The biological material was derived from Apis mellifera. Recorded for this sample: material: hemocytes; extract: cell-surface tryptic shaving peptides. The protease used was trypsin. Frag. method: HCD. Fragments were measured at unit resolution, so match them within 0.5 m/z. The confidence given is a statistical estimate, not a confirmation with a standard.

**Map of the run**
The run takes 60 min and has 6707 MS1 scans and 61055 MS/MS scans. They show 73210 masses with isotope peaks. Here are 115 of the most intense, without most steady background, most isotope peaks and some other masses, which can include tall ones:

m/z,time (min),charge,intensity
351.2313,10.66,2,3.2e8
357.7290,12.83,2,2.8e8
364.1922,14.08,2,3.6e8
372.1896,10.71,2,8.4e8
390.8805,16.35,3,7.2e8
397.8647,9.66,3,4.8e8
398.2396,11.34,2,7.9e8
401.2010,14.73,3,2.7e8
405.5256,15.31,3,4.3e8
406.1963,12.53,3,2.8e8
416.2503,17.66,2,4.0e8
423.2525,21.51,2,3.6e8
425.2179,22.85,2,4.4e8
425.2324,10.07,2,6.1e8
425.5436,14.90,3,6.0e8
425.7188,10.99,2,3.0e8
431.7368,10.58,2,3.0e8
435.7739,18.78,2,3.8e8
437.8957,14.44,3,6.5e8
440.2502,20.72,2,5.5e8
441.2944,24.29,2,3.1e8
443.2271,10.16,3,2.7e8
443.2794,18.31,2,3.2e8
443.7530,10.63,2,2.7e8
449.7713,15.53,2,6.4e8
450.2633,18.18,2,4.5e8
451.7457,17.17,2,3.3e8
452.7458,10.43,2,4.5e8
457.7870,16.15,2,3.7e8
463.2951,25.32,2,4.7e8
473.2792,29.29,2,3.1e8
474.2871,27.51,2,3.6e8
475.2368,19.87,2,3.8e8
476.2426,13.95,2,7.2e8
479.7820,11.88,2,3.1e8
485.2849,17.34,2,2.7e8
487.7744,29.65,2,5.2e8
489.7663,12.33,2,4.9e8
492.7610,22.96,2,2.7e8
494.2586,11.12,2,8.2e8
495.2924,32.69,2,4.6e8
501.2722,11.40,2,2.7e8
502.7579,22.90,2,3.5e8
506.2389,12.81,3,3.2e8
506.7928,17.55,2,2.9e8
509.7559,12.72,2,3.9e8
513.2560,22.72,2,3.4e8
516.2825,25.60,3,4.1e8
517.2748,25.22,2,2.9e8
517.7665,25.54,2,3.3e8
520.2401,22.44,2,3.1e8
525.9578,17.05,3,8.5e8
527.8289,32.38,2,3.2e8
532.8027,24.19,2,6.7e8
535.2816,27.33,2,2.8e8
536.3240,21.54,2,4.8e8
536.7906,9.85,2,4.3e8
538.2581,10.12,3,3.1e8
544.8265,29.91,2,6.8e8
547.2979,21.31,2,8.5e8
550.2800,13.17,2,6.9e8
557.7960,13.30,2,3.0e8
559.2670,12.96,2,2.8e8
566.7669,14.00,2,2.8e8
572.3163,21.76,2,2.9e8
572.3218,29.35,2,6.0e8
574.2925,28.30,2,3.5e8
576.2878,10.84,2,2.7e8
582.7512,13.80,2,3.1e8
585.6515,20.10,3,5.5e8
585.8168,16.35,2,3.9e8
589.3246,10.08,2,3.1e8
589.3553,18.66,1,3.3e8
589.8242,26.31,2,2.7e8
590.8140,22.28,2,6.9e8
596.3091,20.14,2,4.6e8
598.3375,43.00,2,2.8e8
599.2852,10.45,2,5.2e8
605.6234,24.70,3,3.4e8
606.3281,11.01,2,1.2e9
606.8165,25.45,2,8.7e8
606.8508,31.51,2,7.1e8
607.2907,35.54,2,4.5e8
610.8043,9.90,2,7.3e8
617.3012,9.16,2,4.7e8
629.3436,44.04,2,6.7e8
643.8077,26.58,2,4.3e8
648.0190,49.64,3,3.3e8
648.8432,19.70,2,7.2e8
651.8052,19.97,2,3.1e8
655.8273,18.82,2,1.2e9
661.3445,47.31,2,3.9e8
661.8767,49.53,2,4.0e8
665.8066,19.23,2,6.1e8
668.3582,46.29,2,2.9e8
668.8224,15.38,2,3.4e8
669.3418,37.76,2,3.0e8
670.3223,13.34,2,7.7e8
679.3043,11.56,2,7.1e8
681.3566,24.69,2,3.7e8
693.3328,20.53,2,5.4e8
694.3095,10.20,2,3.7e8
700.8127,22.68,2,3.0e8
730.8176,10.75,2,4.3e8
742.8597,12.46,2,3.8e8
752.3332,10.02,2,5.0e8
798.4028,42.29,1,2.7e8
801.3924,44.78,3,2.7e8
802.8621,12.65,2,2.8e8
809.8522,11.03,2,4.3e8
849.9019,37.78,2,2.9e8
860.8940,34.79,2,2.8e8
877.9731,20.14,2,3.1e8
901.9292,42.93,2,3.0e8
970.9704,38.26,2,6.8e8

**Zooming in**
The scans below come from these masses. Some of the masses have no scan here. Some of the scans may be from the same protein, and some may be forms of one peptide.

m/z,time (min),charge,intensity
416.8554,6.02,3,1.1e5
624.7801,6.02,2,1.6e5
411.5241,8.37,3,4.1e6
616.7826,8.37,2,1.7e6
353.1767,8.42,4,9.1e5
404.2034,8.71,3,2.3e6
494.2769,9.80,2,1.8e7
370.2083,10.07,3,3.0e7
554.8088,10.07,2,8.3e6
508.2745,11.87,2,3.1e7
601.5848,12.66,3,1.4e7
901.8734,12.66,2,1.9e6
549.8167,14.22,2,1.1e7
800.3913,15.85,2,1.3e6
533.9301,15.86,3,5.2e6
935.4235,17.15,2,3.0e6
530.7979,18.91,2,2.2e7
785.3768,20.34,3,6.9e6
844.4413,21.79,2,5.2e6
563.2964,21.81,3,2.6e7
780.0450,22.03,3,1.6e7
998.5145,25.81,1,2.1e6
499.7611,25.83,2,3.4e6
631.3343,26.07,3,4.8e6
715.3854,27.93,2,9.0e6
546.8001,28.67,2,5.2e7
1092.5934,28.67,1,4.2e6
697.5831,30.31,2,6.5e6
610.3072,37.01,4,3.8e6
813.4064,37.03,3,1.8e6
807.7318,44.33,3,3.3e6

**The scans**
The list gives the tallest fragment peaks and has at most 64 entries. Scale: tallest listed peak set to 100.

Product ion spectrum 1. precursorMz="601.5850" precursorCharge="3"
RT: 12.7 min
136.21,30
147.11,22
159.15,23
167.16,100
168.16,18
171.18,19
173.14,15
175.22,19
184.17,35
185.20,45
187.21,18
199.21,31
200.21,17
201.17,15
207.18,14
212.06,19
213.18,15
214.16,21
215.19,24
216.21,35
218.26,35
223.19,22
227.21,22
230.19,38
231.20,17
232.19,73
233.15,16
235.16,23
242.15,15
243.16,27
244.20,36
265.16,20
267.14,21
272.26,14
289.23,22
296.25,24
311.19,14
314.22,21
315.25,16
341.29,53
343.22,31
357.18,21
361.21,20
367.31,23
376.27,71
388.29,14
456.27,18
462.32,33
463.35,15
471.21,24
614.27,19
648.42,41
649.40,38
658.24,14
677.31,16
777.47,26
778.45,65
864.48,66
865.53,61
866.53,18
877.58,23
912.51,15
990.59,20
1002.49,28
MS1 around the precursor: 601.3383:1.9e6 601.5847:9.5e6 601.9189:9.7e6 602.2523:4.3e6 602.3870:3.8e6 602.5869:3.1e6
Identified fragments:
mz,ion
232.19,y2
864.48,y7
648.42,y5
462.32,y4
243.16,b2-NH3
777.47,y6
215.19,y2-NH3
471.21,b4-H2O
159.15,immonium W
357.18,b3-H2O
361.21,y3
175.22,y1
242.15,b2-H2O
Call: QMDNPSEHSEWTEGR 99%

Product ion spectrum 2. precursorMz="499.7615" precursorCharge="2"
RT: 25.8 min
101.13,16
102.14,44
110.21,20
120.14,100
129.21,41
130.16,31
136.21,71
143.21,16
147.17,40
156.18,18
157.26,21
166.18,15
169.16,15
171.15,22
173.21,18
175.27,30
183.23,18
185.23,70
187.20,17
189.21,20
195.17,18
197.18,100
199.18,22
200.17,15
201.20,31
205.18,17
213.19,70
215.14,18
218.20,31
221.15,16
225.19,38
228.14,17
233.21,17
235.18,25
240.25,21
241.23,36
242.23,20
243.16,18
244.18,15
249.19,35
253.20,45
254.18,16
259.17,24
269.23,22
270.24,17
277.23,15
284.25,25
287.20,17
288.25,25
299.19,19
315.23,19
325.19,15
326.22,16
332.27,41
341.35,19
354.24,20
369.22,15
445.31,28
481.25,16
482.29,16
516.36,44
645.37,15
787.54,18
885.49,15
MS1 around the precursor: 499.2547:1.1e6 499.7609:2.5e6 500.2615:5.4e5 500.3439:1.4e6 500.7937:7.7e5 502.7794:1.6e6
Identified fragments:
mz,ion
197.18,a2
516.36,y5
332.27,y3
129.21,y1-H2O
147.17,y1
225.19,b2
201.20,y2-NH3
218.20,y2
445.31,y4
354.24,b3
315.23,y3-NH3
326.22,a3
645.37,y6
Call: (-17.03)-QLEEALNAK 99%

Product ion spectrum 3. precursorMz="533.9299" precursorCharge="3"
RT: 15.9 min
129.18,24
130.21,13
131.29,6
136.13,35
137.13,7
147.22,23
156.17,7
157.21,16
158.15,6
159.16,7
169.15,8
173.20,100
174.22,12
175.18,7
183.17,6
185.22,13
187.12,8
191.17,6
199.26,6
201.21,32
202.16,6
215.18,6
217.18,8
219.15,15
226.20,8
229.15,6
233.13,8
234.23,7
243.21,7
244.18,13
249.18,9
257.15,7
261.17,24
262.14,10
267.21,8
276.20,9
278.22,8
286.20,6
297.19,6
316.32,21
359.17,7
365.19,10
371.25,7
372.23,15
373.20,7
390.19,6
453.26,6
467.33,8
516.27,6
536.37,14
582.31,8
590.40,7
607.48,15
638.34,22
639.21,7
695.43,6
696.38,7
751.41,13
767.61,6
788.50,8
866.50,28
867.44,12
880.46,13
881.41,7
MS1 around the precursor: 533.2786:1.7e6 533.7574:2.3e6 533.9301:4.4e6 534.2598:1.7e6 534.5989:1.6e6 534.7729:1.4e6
Identified fragments:
mz,ion
261.17,y2
129.18,y1-H2O
147.22,y1
157.21,a2
372.23,y3-NH3
607.48,y5
536.37,y4
185.22,b2
880.46,b8
244.18,y2-NH3
881.41,b8 isotope
590.40,y5-NH3
371.25,y3-H2O
243.21,y2-H2O
453.26,y8++
695.43,b6
Call: LADEHEANIAFQNK 99%

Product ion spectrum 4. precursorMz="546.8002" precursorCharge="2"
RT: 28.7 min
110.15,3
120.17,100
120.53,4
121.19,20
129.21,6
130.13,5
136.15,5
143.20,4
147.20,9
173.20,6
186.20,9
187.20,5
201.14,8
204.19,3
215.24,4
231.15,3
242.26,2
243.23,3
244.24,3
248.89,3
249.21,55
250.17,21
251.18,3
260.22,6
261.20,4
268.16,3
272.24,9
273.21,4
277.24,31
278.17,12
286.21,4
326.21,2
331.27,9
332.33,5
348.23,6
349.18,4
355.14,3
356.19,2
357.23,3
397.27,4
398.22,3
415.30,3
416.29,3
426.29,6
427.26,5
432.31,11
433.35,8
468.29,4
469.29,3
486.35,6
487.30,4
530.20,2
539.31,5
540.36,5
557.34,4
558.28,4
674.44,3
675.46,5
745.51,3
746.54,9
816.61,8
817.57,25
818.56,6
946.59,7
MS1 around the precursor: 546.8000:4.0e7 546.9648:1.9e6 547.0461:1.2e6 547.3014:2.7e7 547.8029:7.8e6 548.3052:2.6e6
Identified fragments:
mz,ion
249.21,a2
277.24,b2
432.31,y4
147.20,y1
331.27,y3
816.61,y8
946.59,b9
260.22,y2
348.23,b3
129.21,y1-H2O
745.51,y7
415.30,y4-NH3
243.23,y2-NH3
674.44,y6
242.26,y2-H2O
530.20,b5-H2O
Call: FEAAEITALK 99%

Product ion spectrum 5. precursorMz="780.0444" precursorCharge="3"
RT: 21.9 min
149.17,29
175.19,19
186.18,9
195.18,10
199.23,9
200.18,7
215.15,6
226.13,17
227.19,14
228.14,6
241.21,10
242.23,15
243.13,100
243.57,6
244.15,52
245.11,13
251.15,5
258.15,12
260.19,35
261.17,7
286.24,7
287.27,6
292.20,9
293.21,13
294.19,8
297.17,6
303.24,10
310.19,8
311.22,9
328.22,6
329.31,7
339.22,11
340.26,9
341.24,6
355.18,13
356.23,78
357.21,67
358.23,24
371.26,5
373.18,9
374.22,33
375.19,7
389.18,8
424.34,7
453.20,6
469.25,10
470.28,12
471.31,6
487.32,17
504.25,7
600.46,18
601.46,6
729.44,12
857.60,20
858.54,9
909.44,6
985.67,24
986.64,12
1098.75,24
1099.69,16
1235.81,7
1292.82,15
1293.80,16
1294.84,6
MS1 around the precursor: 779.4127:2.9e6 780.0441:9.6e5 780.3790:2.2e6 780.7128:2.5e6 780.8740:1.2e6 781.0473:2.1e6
Identified fragments:
mz,ion
243.13,b2-NH3
356.23,y3-H2O
260.19,b2
374.22,y3
1098.75,y9
985.67,y8
857.60,y7
175.19,y1
600.46,y5
487.32,y4
1099.69,y9 isotope
242.23,b2-H2O
1292.82,y11
470.28,y4-NH3
729.44,y6
986.64,y8 isotope
303.24,y2
858.54,y7 isotope
389.18,b3
286.24,y2-NH3
1235.81,y10
504.25,b4
375.19,y3 isotope
601.46,y5 isotope
371.26,b3-H2O
Call: MQEDQGQTQGHLQQELIAQR 99%

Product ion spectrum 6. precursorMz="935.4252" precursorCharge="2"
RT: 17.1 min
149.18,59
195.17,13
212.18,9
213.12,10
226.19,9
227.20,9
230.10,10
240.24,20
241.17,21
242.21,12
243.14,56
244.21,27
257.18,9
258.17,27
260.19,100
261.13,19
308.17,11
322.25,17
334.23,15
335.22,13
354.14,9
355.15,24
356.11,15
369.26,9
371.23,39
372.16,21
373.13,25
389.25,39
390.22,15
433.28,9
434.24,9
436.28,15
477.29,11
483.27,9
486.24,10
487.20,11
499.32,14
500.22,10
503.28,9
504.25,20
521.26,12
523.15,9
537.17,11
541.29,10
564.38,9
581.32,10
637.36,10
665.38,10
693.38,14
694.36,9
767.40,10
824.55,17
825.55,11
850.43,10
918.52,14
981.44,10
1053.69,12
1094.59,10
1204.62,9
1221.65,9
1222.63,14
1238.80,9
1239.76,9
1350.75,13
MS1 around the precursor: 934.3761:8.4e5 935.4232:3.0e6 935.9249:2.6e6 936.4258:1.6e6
Relative to scan 5, this peptide measures about 468.28 Da lighter. Shared peaks include scan 5's b2 and b4. Moved by the same mass: that scan's y10 to 767.40 (y6 here), y11 to 824.55 (y7 here).
Identified fragments:
mz,ion
260.19,b2
243.14,b2-NH3
389.25,y3 or b3
371.23,b3-H2O
504.25,b4
824.55,y7
499.32,y4-H2O
918.52,b8
1222.63,b11-H2O
1053.69,y9
487.20,b4-NH3
825.55,y7 isotope
486.24,b4-H2O
767.40,y6
1238.80,y11
1221.65,y11-NH3
1239.76,y11 isotope
Call: MQEDQGQTQGHLQQEL 99%

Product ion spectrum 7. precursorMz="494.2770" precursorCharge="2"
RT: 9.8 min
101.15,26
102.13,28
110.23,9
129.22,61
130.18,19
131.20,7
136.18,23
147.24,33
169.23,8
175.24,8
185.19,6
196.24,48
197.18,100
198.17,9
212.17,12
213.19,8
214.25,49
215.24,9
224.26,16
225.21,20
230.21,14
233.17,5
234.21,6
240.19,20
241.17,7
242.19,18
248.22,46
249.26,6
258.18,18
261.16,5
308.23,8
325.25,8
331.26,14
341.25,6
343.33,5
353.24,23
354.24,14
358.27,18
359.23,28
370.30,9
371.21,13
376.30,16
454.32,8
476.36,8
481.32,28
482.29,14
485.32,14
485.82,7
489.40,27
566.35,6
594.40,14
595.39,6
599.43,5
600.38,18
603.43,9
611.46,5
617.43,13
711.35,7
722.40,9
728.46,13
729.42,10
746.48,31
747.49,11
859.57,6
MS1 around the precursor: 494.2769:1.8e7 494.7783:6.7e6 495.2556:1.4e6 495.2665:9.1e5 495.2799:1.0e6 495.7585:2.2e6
Identified fragments:
mz,ion
129.22,y1-H2O
214.25,a2
248.22,y2
147.24,y1
746.48,y6
359.23,y3-NH3
481.32,b4-H2O
489.40,y4
101.15,a1
353.24,b3-H2O
225.21,b2-NH3
242.19,b2
358.27,y3-H2O
600.38,y5-NH3
224.26,b2-H2O
376.30,y3
594.40,b5-H2O
230.21,y2-H2O
485.32,parent-H2O++
617.43,y5
371.21,b3
728.46,y6-H2O
747.49,y6 isotope
722.40,b6-H2O
859.57,y7
599.43,y5-H2O
343.33,a3
Call: QIEQLQTK 99%

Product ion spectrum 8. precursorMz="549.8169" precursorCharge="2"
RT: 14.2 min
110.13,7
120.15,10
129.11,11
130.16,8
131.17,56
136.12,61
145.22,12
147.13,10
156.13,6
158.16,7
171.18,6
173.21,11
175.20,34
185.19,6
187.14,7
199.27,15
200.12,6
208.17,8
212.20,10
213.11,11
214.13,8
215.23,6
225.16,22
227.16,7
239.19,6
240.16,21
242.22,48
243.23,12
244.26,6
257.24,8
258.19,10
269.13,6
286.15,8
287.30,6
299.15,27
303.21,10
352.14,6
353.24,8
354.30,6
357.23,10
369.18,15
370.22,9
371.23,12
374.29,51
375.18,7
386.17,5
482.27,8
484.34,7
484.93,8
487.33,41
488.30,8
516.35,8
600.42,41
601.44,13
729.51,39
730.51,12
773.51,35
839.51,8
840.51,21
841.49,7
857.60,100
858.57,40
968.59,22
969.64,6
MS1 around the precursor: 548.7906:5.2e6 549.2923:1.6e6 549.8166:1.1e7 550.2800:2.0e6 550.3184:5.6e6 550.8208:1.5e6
Compared with scan 5, the neutral mass is about 1239.49 Da lighter. Shared peaks include that scan's y1, y2, y3, y4, y5, y6 and y7.
Identified fragments:
mz,ion
857.60,y7
374.29,y3
242.22,b2
600.42,y5
487.33,y4
858.57,y7 isotope
729.51,y6
175.20,y1
225.16,b2-NH3
968.59,y8-NH3
840.51,y7-NH3
601.44,y5 isotope
730.51,y6 isotope
303.21,y2
357.23,y3-NH3
286.15,y2-NH3
839.51,y7-H2O
482.27,b4-NH3
353.24,b3-NH3
488.30,y4 isotope
484.34,y8-H2O++
841.49,y7-NH3 isotope
158.16,y1-NH3
375.18,y3 isotope
969.64,y8-NH3 isotope
352.14,b3-H2O
Call: LQQELIAQR 99%

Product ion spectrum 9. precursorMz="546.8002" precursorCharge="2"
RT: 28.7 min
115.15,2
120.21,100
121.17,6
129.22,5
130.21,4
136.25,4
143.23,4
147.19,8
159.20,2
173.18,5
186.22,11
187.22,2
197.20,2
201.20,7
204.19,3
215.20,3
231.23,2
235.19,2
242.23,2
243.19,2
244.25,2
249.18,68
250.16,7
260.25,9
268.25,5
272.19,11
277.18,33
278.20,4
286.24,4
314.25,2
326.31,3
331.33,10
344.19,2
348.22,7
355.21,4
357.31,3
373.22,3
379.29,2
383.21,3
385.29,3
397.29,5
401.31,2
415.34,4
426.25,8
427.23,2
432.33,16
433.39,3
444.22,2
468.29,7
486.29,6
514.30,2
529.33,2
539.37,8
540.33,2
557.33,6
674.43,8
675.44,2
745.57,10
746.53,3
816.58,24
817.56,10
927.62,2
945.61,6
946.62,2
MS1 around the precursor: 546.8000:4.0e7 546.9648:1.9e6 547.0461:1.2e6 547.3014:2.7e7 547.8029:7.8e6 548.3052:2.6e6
The same precursor as scan 4 and at about the same time. The peaks in common include scan 4's b3, y1, y2, y3, y4, y6, y7 and y8.
Identified fragments:
mz,ion
249.18,a2
277.18,b2
816.58,y8
432.33,y4
331.33,y3
745.57,y7
817.56,y8 isotope
260.25,y2
147.19,y1
674.43,y6
348.22,b3
945.61,y9
129.22,y1-H2O
415.34,y4-NH3
746.53,y7 isotope
433.39,y4 isotope
314.25,y3-NH3
242.23,y2-H2O
401.31,b4-H2O
927.62,y9-H2O
675.44,y6 isotope
Call: FEAAEITALK 99%

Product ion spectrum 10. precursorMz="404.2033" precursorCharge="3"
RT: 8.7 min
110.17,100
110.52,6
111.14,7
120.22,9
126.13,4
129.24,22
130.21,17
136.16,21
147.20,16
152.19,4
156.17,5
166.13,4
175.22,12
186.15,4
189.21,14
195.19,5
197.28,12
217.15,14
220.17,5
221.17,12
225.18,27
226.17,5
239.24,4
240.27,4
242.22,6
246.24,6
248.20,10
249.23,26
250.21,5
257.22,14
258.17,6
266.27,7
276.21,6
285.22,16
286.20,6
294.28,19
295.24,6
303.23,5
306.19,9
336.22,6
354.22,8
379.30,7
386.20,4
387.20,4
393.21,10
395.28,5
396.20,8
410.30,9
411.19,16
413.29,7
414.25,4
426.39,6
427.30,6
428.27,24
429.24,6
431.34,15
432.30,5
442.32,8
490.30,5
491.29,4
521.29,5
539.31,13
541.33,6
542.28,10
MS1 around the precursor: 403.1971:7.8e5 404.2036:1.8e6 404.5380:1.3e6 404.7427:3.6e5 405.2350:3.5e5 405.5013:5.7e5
Identified fragments:
mz,ion
110.17,immonium H
225.18,b2
294.28,y2
147.20,y1
411.19,b4
431.34,y3
539.31,b5
393.21,b4-H2O
120.22,immonium F
354.22,b3
413.29,y3-H2O
541.33,y4-H2O
336.22,b3-H2O
276.21,y2-H2O
432.30,y3 isotope
Call: HSEGQLQHFK 99%

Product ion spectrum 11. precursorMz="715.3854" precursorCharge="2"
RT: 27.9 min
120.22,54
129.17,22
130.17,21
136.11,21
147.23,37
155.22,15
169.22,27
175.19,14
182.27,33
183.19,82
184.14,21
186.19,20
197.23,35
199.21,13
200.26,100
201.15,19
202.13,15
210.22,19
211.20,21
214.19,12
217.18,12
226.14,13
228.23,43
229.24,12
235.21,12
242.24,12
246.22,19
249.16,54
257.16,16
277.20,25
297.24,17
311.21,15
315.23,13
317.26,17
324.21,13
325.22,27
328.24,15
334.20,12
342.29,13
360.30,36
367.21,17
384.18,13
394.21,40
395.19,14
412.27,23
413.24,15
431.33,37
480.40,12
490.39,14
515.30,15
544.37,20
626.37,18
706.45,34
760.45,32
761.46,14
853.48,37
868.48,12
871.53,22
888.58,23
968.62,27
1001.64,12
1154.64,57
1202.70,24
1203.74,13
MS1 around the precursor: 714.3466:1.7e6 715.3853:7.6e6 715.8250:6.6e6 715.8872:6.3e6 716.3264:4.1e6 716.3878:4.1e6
Identified fragments:
mz,ion
200.26,a2
228.23,b2
431.33,y4
147.23,y1
706.45,parent-H2O++
760.45,y7
325.22,b3-NH3
1202.70,y11
412.27,b4-NH3
888.58,y8
129.17,y1-H2O
871.53,y8-NH3
211.20,b2-NH3
544.37,y5
210.22,b2-H2O
246.22,y2
317.26,y3
761.46,y7 isotope
1203.74,y11 isotope
324.21,b3-H2O
342.29,b3
1001.64,y9
868.48,b8-H2O
Call: QVNSLQSELNAVK 99%

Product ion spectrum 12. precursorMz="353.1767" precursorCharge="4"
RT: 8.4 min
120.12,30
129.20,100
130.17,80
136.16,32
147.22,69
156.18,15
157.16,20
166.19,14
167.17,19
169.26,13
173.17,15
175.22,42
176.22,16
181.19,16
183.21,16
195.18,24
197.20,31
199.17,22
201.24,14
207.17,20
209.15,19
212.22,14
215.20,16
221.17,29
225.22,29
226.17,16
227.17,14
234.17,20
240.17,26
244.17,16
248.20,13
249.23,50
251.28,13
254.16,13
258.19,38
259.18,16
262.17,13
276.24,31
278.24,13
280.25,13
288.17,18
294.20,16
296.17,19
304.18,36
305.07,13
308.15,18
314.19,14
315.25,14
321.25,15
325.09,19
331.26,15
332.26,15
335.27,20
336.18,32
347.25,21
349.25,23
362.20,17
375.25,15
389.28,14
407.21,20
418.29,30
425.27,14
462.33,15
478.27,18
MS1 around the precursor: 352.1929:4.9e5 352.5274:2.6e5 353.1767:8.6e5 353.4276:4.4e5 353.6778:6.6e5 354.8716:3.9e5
Identified fragments:
mz,ion
129.20,y1-H2O
147.22,y1
276.24,y2
418.29,y4
120.12,a1
347.25,y3
248.20,a2
Call: M(+15.99)QHILESHAAEK 95%

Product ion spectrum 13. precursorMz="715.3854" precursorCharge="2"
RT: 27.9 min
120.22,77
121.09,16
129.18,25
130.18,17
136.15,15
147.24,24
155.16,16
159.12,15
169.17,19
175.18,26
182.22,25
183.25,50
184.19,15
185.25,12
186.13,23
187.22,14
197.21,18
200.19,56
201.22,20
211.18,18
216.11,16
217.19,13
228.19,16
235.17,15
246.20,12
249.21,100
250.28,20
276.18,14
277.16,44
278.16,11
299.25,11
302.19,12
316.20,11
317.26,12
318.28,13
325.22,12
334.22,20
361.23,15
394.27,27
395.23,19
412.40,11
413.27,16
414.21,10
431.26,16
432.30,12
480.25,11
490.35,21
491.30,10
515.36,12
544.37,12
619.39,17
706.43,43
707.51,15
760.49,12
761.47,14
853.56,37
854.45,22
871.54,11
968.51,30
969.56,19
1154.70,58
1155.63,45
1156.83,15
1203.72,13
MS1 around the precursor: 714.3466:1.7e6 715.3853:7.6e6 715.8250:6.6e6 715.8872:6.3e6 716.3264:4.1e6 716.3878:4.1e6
The same precursor as scan 11 and at about the same time. Shared peaks include that scan's y1, y2, y3, y4, y5 and y7.
Identified fragments:
mz,ion
200.19,a2
706.43,parent-H2O++
129.18,y1-H2O
147.24,y1
211.18,b2-NH3
431.26,y4
413.27,y4-H2O
228.19,b2 or y2-H2O
317.26,y3
325.22,b3-NH3
760.49,y7
544.37,y5
246.20,y2
871.54,y8-NH3
299.25,y3-H2O
Call: QVNSLQSELNAVK 99%

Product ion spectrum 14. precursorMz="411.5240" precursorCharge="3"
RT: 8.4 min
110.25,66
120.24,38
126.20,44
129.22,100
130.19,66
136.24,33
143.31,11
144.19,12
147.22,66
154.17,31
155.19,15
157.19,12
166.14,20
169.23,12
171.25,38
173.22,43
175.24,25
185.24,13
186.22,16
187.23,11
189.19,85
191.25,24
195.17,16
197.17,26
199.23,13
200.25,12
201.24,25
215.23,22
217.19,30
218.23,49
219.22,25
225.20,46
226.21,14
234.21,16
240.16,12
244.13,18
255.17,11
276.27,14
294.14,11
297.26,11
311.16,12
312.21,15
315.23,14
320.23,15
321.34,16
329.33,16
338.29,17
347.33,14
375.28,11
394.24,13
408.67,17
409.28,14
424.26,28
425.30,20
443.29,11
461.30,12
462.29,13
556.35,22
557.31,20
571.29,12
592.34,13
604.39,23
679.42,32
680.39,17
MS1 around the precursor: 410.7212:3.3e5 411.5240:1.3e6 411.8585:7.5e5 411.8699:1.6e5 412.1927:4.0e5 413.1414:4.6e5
Identified fragments:
mz,ion
129.22,y1-H2O
189.19,a2
110.25,immonium H
147.22,y1
218.23,y2
679.42,y6
217.19,b2
680.39,y6 isotope
321.34,b6++
312.21,b3-H2O or b6-H2O++
347.33,y3
592.34,y5
461.30,y4
Call: SELSHSMNEAK 99%

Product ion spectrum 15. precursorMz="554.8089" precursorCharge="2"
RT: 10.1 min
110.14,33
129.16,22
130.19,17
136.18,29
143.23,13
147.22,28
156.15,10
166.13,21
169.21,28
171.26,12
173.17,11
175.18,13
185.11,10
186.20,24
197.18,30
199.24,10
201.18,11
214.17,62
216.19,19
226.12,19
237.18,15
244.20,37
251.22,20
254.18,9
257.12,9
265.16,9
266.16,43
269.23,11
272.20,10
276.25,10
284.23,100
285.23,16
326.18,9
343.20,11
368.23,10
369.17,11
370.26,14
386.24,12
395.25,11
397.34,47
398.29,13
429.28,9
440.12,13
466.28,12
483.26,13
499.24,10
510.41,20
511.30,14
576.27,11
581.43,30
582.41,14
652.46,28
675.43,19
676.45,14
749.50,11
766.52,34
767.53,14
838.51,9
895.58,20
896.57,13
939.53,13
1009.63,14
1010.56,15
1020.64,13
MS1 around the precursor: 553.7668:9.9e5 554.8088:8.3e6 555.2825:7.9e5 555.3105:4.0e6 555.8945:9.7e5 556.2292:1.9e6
Identified fragments:
mz,ion
284.23,y2
214.17,b2
397.34,y3
266.16,y2-H2O
766.52,y7
110.14,immonium H
581.43,y5
197.18,b2-NH3
147.22,y1
652.46,y6
186.20,a2
129.16,y1-H2O
895.58,y8
510.41,y4
767.53,y7 isotope
1009.63,y9
582.41,y5 isotope
896.57,y8 isotope
398.29,y3 isotope
343.20,b3
749.50,y7-NH3
429.28,a4
326.18,b3-NH3
Call: VNENAAIIHK 99%

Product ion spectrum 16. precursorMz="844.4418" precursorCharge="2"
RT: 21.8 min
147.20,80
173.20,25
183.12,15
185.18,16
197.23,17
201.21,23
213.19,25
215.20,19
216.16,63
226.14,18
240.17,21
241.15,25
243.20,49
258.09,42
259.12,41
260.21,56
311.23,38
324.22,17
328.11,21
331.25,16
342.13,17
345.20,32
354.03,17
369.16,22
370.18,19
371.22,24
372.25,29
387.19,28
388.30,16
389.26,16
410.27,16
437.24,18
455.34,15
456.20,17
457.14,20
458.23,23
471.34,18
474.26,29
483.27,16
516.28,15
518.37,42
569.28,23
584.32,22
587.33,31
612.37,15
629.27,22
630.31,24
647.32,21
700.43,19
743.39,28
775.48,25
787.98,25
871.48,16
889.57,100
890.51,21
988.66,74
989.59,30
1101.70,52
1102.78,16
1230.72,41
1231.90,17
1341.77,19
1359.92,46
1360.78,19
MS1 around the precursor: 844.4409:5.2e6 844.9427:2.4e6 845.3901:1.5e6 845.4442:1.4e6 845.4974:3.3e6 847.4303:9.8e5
Identified fragments:
mz,ion
889.57,y7
147.20,y1
988.66,y8
260.21,y2
1101.70,y9
243.20,y2-NH3
1359.92,y11
518.37,y4
1230.72,y10
311.23,b3-H2O
587.33,b5
989.59,y8 isotope
372.25,y3-NH3
173.20,a2
775.48,y6
787.98,y13++
371.22,y3-H2O
630.31,y5-NH3
458.23,b4
201.21,b2
569.28,b5-H2O
890.51,y7 isotope
647.32,y5
700.43,b6
1341.77,y11-H2O
1360.78,y11 isotope
1231.90,y10 isotope
1102.78,y9 isotope
871.48,y7-H2O
183.12,b2-H2O
Call: ISQEELVNKEEELK 99%

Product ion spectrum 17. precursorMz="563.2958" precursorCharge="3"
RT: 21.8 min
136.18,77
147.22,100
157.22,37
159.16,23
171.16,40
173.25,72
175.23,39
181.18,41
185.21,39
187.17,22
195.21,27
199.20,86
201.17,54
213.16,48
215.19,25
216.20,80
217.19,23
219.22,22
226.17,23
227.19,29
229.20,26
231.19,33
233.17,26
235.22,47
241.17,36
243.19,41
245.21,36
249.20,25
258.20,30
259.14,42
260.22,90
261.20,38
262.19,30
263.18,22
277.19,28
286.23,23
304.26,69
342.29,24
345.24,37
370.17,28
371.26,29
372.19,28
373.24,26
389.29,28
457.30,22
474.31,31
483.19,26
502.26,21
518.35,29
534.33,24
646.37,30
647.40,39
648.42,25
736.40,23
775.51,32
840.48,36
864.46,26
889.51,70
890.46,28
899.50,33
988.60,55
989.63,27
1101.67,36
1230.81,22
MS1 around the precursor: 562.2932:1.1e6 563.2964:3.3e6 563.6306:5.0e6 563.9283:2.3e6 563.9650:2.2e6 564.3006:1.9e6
The same neutral mass as scan 16, in a different charge state and at about the same time. Shared peaks include scan 16's y2, y4, y5, y6, y7, y8, y9 and y10.
Identified fragments:
mz,ion
147.22,y1
260.22,y2
173.25,a2
889.51,y7
988.60,y8
201.17,b2
647.40,y5
1101.67,y9
775.51,y6
371.26,y3-H2O
518.35,y4
389.29,y3
890.46,y7 isotope
989.63,y8 isotope
195.21,y3++
1230.81,y10
457.30,b8++
Call: ISQEELVNKEEELK 99%

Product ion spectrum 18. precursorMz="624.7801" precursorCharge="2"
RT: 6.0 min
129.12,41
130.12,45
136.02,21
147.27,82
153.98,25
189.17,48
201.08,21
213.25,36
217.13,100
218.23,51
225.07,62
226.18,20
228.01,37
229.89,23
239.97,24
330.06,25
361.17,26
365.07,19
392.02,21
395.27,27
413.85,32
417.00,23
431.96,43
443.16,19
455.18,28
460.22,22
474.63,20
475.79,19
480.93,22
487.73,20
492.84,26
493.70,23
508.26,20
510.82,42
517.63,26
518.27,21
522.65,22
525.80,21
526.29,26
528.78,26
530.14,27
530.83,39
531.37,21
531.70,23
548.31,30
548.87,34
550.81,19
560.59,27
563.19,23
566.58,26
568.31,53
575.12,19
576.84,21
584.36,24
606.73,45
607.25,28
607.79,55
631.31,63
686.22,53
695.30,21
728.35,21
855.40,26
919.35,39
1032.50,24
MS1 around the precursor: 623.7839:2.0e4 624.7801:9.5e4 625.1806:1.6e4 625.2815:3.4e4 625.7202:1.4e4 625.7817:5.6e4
Compared with scan 14, the neutral mass is about 16.00 Da heavier. Shared peaks include scan 14's b2 and y1. Moved by the same mass: scan 14's y6 to 695.30.
Identified fragments:
mz,ion
217.13,b2
147.27,y1
189.17,a2
129.12,y1-H2O
919.35,y8
330.06,b3
1032.50,y9
417.00,y7++ or b4
460.22,y8++
201.08,y2-NH3
695.30,y6
Call: SELSHSM(+15.99)NEAK 99%

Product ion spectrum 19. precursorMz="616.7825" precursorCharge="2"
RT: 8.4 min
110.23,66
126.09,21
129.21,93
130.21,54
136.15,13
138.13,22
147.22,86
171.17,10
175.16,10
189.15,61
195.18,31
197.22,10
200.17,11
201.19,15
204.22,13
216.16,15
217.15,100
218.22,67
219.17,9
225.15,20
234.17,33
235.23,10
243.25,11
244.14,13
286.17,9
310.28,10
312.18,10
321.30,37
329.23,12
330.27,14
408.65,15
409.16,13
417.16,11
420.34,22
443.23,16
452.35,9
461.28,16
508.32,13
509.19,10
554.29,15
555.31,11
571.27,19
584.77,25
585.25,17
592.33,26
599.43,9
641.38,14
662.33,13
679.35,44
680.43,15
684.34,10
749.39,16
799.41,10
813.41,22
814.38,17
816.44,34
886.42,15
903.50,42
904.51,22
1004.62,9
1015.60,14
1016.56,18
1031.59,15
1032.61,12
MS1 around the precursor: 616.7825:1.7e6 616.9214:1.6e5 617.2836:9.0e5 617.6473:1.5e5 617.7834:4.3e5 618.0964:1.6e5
The same neutral mass as scan 14, at another charge and at about the same time. The peaks in common include scan 14's b2, b6++, y1, y2, y4, y5 and y6.
Identified fragments:
mz,ion
217.15,b2
129.21,y1-H2O
147.22,y1
218.22,y2
110.23,immonium H
189.15,a2
679.35,y6
903.50,y8
321.30,b6++
816.44,y7
592.33,y5
904.51,y8 isotope
1016.56,y9
461.28,y4
201.19,y2-NH3
886.42,b8
554.29,b5
680.43,y6 isotope
330.27,b3
641.38,b6
1015.60,b9
662.33,y6-NH3
329.23,y3-H2O
417.16,b4
200.17,y2-H2O or b2-NH3
312.18,b3-H2O
799.41,y7-NH3
452.35,y8++
Call: SELSHSMNEAK 99%

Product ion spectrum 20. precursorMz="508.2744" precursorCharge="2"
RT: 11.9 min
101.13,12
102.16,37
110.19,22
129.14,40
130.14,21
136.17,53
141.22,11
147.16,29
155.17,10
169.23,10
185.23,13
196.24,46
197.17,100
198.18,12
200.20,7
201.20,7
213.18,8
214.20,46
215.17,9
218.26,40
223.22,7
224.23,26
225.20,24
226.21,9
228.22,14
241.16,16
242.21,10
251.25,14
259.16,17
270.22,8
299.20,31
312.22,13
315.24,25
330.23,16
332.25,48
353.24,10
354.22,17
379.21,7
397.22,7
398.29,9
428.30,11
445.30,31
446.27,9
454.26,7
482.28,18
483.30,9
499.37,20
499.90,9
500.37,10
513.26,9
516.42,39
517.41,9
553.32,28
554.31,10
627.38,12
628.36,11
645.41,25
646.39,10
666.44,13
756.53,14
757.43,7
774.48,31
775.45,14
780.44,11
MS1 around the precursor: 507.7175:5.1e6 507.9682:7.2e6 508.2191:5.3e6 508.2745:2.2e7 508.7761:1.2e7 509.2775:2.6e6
Against scan 2, this peptide measures about 17.03 Da heavier. Shared peaks include that scan's y1, y2, y3, y4, y5 and y6. Moved by the same mass: that scan's b2 to 242.21.
Identified fragments:
mz,ion
332.25,y3
214.20,a2
218.26,y2
129.14,y1-H2O
516.42,y5
445.30,y4
774.48,y7
147.16,y1
553.32,b5-H2O
224.23,b2-H2O
645.41,y6
315.24,y3-NH3
482.28,b4-H2O
354.22,b3-NH3
775.45,y7 isotope
666.44,b6-H2O
101.13,a1
627.38,y6-H2O
428.30,y4-NH3
780.44,b7-H2O
353.24,b3-H2O
646.39,y6 isotope
242.21,b2
517.41,y5 isotope
446.27,y4 isotope
200.20,y2-H2O
223.22,y4++
Call: QLEEALNAK 99%

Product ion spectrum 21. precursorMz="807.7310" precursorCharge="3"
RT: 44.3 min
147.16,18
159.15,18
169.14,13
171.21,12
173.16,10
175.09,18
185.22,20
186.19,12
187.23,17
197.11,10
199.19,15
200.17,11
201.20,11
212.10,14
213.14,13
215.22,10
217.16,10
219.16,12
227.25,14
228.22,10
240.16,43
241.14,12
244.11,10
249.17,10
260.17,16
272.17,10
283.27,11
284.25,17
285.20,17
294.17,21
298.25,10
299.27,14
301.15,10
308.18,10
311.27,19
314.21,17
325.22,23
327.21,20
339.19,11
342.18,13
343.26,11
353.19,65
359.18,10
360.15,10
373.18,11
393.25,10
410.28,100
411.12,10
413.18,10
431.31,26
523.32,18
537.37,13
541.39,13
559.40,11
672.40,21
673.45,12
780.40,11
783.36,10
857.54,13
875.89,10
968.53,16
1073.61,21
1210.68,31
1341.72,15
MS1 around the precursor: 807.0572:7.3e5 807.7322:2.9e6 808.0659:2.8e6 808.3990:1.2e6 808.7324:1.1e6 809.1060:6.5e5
Compared with scan 10, this peptide measures about 1210.58 Da heavier. Recurring here: that scan's y1, y2 and y3.
Identified fragments:
mz,ion
410.28,b4
353.19,b3
240.16,b2
1210.68,y10
431.31,y3
325.22,a3
294.17,y2
1073.61,y9
672.40,y5
523.32,b5
147.16,y1
968.53,y8-H2O
1341.72,y11
212.10,a2
537.37,y9++
857.54,y7
559.40,y4
411.12,b4 isotope
393.25,b4-NH3
Call: (-17.03)-QQLGLMQGQLMHSEGQLQHFK 99%

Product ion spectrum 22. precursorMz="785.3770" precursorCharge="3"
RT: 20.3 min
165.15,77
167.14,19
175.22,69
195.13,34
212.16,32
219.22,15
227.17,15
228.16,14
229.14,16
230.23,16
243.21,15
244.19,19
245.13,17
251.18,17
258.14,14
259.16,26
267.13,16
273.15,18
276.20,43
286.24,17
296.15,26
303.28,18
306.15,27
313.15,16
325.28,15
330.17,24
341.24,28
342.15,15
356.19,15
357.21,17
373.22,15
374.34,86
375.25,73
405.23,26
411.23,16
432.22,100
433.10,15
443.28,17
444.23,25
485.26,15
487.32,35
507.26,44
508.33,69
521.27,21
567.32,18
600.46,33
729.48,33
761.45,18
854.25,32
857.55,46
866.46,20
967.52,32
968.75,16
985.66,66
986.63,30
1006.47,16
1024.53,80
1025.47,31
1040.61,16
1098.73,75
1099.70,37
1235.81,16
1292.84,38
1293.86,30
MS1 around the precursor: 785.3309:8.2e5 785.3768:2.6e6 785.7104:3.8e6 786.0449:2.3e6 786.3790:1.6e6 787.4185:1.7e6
Against scan 5, this peptide measures about 16.00 Da heavier. The peaks in common include that scan's y4, y5, y6, y7, y8, y9, y10 and y11. Moved by the same mass: scan 5's b2 to 276.20, b3 to 405.23.
Identified fragments:
mz,ion
374.34,y3
1098.73,y9
175.22,y1
508.33,y13+++
985.66,y8
857.55,y7
276.20,b2
1292.84,y11
1099.70,y9 isotope
487.32,y4
600.46,y5
729.48,y6
854.25,y15++
986.63,y8 isotope
1293.86,y11 isotope
405.23,b3
259.16,b2-NH3
303.28,y2
761.45,y13++
286.24,y2-NH3
1235.81,y10
258.14,b2-H2O
Call: M(+15.99)QEDQGQTQGHLQQELIAQR 99%

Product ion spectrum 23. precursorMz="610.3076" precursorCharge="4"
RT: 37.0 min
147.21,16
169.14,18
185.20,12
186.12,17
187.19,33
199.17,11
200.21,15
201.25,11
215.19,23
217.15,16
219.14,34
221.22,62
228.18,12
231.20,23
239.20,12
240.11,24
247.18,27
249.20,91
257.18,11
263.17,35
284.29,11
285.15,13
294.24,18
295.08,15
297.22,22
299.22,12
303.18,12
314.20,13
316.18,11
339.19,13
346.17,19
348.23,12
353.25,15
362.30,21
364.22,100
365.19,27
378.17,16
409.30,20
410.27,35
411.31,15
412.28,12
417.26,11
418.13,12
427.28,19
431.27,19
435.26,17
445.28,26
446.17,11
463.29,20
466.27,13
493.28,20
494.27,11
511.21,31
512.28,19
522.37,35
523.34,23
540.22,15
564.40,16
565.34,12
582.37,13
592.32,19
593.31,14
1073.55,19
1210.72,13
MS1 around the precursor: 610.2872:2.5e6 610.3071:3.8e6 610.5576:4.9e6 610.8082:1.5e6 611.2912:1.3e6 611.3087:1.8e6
Relative to scan 21, this peptide measures about 17.03 Da heavier. The peaks in common include that scan's y1, y2, y3, y9 and y10. Moved by the same mass: that scan's b2 to 257.18, b4 to 427.28, b5 to 540.22.
Identified fragments:
mz,ion
410.27,b4-NH3
522.37,b5-H2O or y13-H2O+++
240.11,b2-NH3
409.30,b4-H2O
1073.55,y9
427.28,b4
431.27,y3
294.24,y2
147.21,y1
353.25,b3-NH3
540.22,b5
1210.72,y10
239.20,b2-H2O
257.18,b2
Call: QQLGLMQGQLMHSEGQLQHFK 99%

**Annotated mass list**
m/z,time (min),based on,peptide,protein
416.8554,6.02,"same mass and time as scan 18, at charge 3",SELSHSM(+15.99)NEAK,Kinectin isoform X1 (A0A7M7L2R2)
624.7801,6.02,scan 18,SELSHSM(+15.99)NEAK,Kinectin isoform X1 (A0A7M7L2R2)
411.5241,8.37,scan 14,SELSHSMNEAK,Kinectin isoform X1 (A0A7M7L2R2)
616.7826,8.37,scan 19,SELSHSMNEAK,Kinectin isoform X1 (A0A7M7L2R2)
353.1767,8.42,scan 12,M(+15.99)QHILESHAAEK,Kinectin isoform X1 (A0A7M7L2R2)
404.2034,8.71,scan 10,HSEGQLQHFK,Kinectin isoform X1 (A0A7M7L2R2)
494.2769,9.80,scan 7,QIEQLQTK,Kinectin isoform X1 (A0A7M7L2R2)
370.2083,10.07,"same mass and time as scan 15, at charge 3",VNENAAIIHK,Kinectin isoform X1 (A0A7M7L2R2)
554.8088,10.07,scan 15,VNENAAIIHK,Kinectin isoform X1 (A0A7M7L2R2)
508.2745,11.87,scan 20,QLEEALNAK,Kinectin isoform X1 (A0A7M7L2R2)
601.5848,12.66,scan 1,QMDNPSEHSEWTEGR,Kinectin isoform X1 (A0A7M7L2R2)
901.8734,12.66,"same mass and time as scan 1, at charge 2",QMDNPSEHSEWTEGR,Kinectin isoform X1 (A0A7M7L2R2)
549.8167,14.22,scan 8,LQQELIAQR,Kinectin isoform X1 (A0A7M7L2R2)
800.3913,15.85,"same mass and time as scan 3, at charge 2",LADEHEANIAFQNK,Kinectin isoform X1 (A0A7M7L2R2)
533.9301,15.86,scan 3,LADEHEANIAFQNK,Kinectin isoform X1 (A0A7M7L2R2)
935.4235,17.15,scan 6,MQEDQGQTQGHLQQEL,Kinectin isoform X1 (A0A7M7L2R2)
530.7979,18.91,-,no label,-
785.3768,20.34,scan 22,M(+15.99)QEDQGQTQGHLQQELIAQR,Kinectin isoform X1 (A0A7M7L2R2)
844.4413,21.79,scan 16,ISQEELVNKEEELK,Kinectin isoform X1 (A0A7M7L2R2)
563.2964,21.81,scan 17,ISQEELVNKEEELK,Kinectin isoform X1 (A0A7M7L2R2)
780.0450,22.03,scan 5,MQEDQGQTQGHLQQELIAQR,Kinectin isoform X1 (A0A7M7L2R2)
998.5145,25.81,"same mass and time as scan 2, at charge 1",(-17.03)-QLEEALNAK,Kinectin isoform X1 (A0A7M7L2R2)
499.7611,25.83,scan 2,(-17.03)-QLEEALNAK,Kinectin isoform X1 (A0A7M7L2R2)
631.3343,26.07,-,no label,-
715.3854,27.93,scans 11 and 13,QVNSLQSELNAVK,Kinectin isoform X1 (A0A7M7L2R2)
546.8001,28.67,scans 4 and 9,FEAAEITALK,Kinectin isoform X1 (A0A7M7L2R2)
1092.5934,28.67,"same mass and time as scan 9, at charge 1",FEAAEITALK,Kinectin isoform X1 (A0A7M7L2R2)
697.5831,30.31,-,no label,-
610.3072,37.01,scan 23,QQLGLMQGQLMHSEGQLQHFK,Kinectin isoform X1 (A0A7M7L2R2)
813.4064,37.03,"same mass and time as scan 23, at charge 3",QQLGLMQGQLMHSEGQLQHFK,Kinectin isoform X1 (A0A7M7L2R2)
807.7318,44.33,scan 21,(-17.03)-QQLGLMQGQLMHSEGQLQHFK,Kinectin isoform X1 (A0A7M7L2R2)

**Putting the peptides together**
- Scans 1, 2, 3, 4, 5, 6, 7, 8, 9, 10, 11, 12, 13, 14, 15, 16, 17, 18, 19, 20, 21, 22 and 23: 15 peptides of Kinectin isoform X1 (LOC409414, A0A7M7L2R2). These scans cover residues 307-321, 339-352, 373-381, 392-403, 409-446, 497-517, 557-569, 594-614 and 626-639 of its 1272 residues.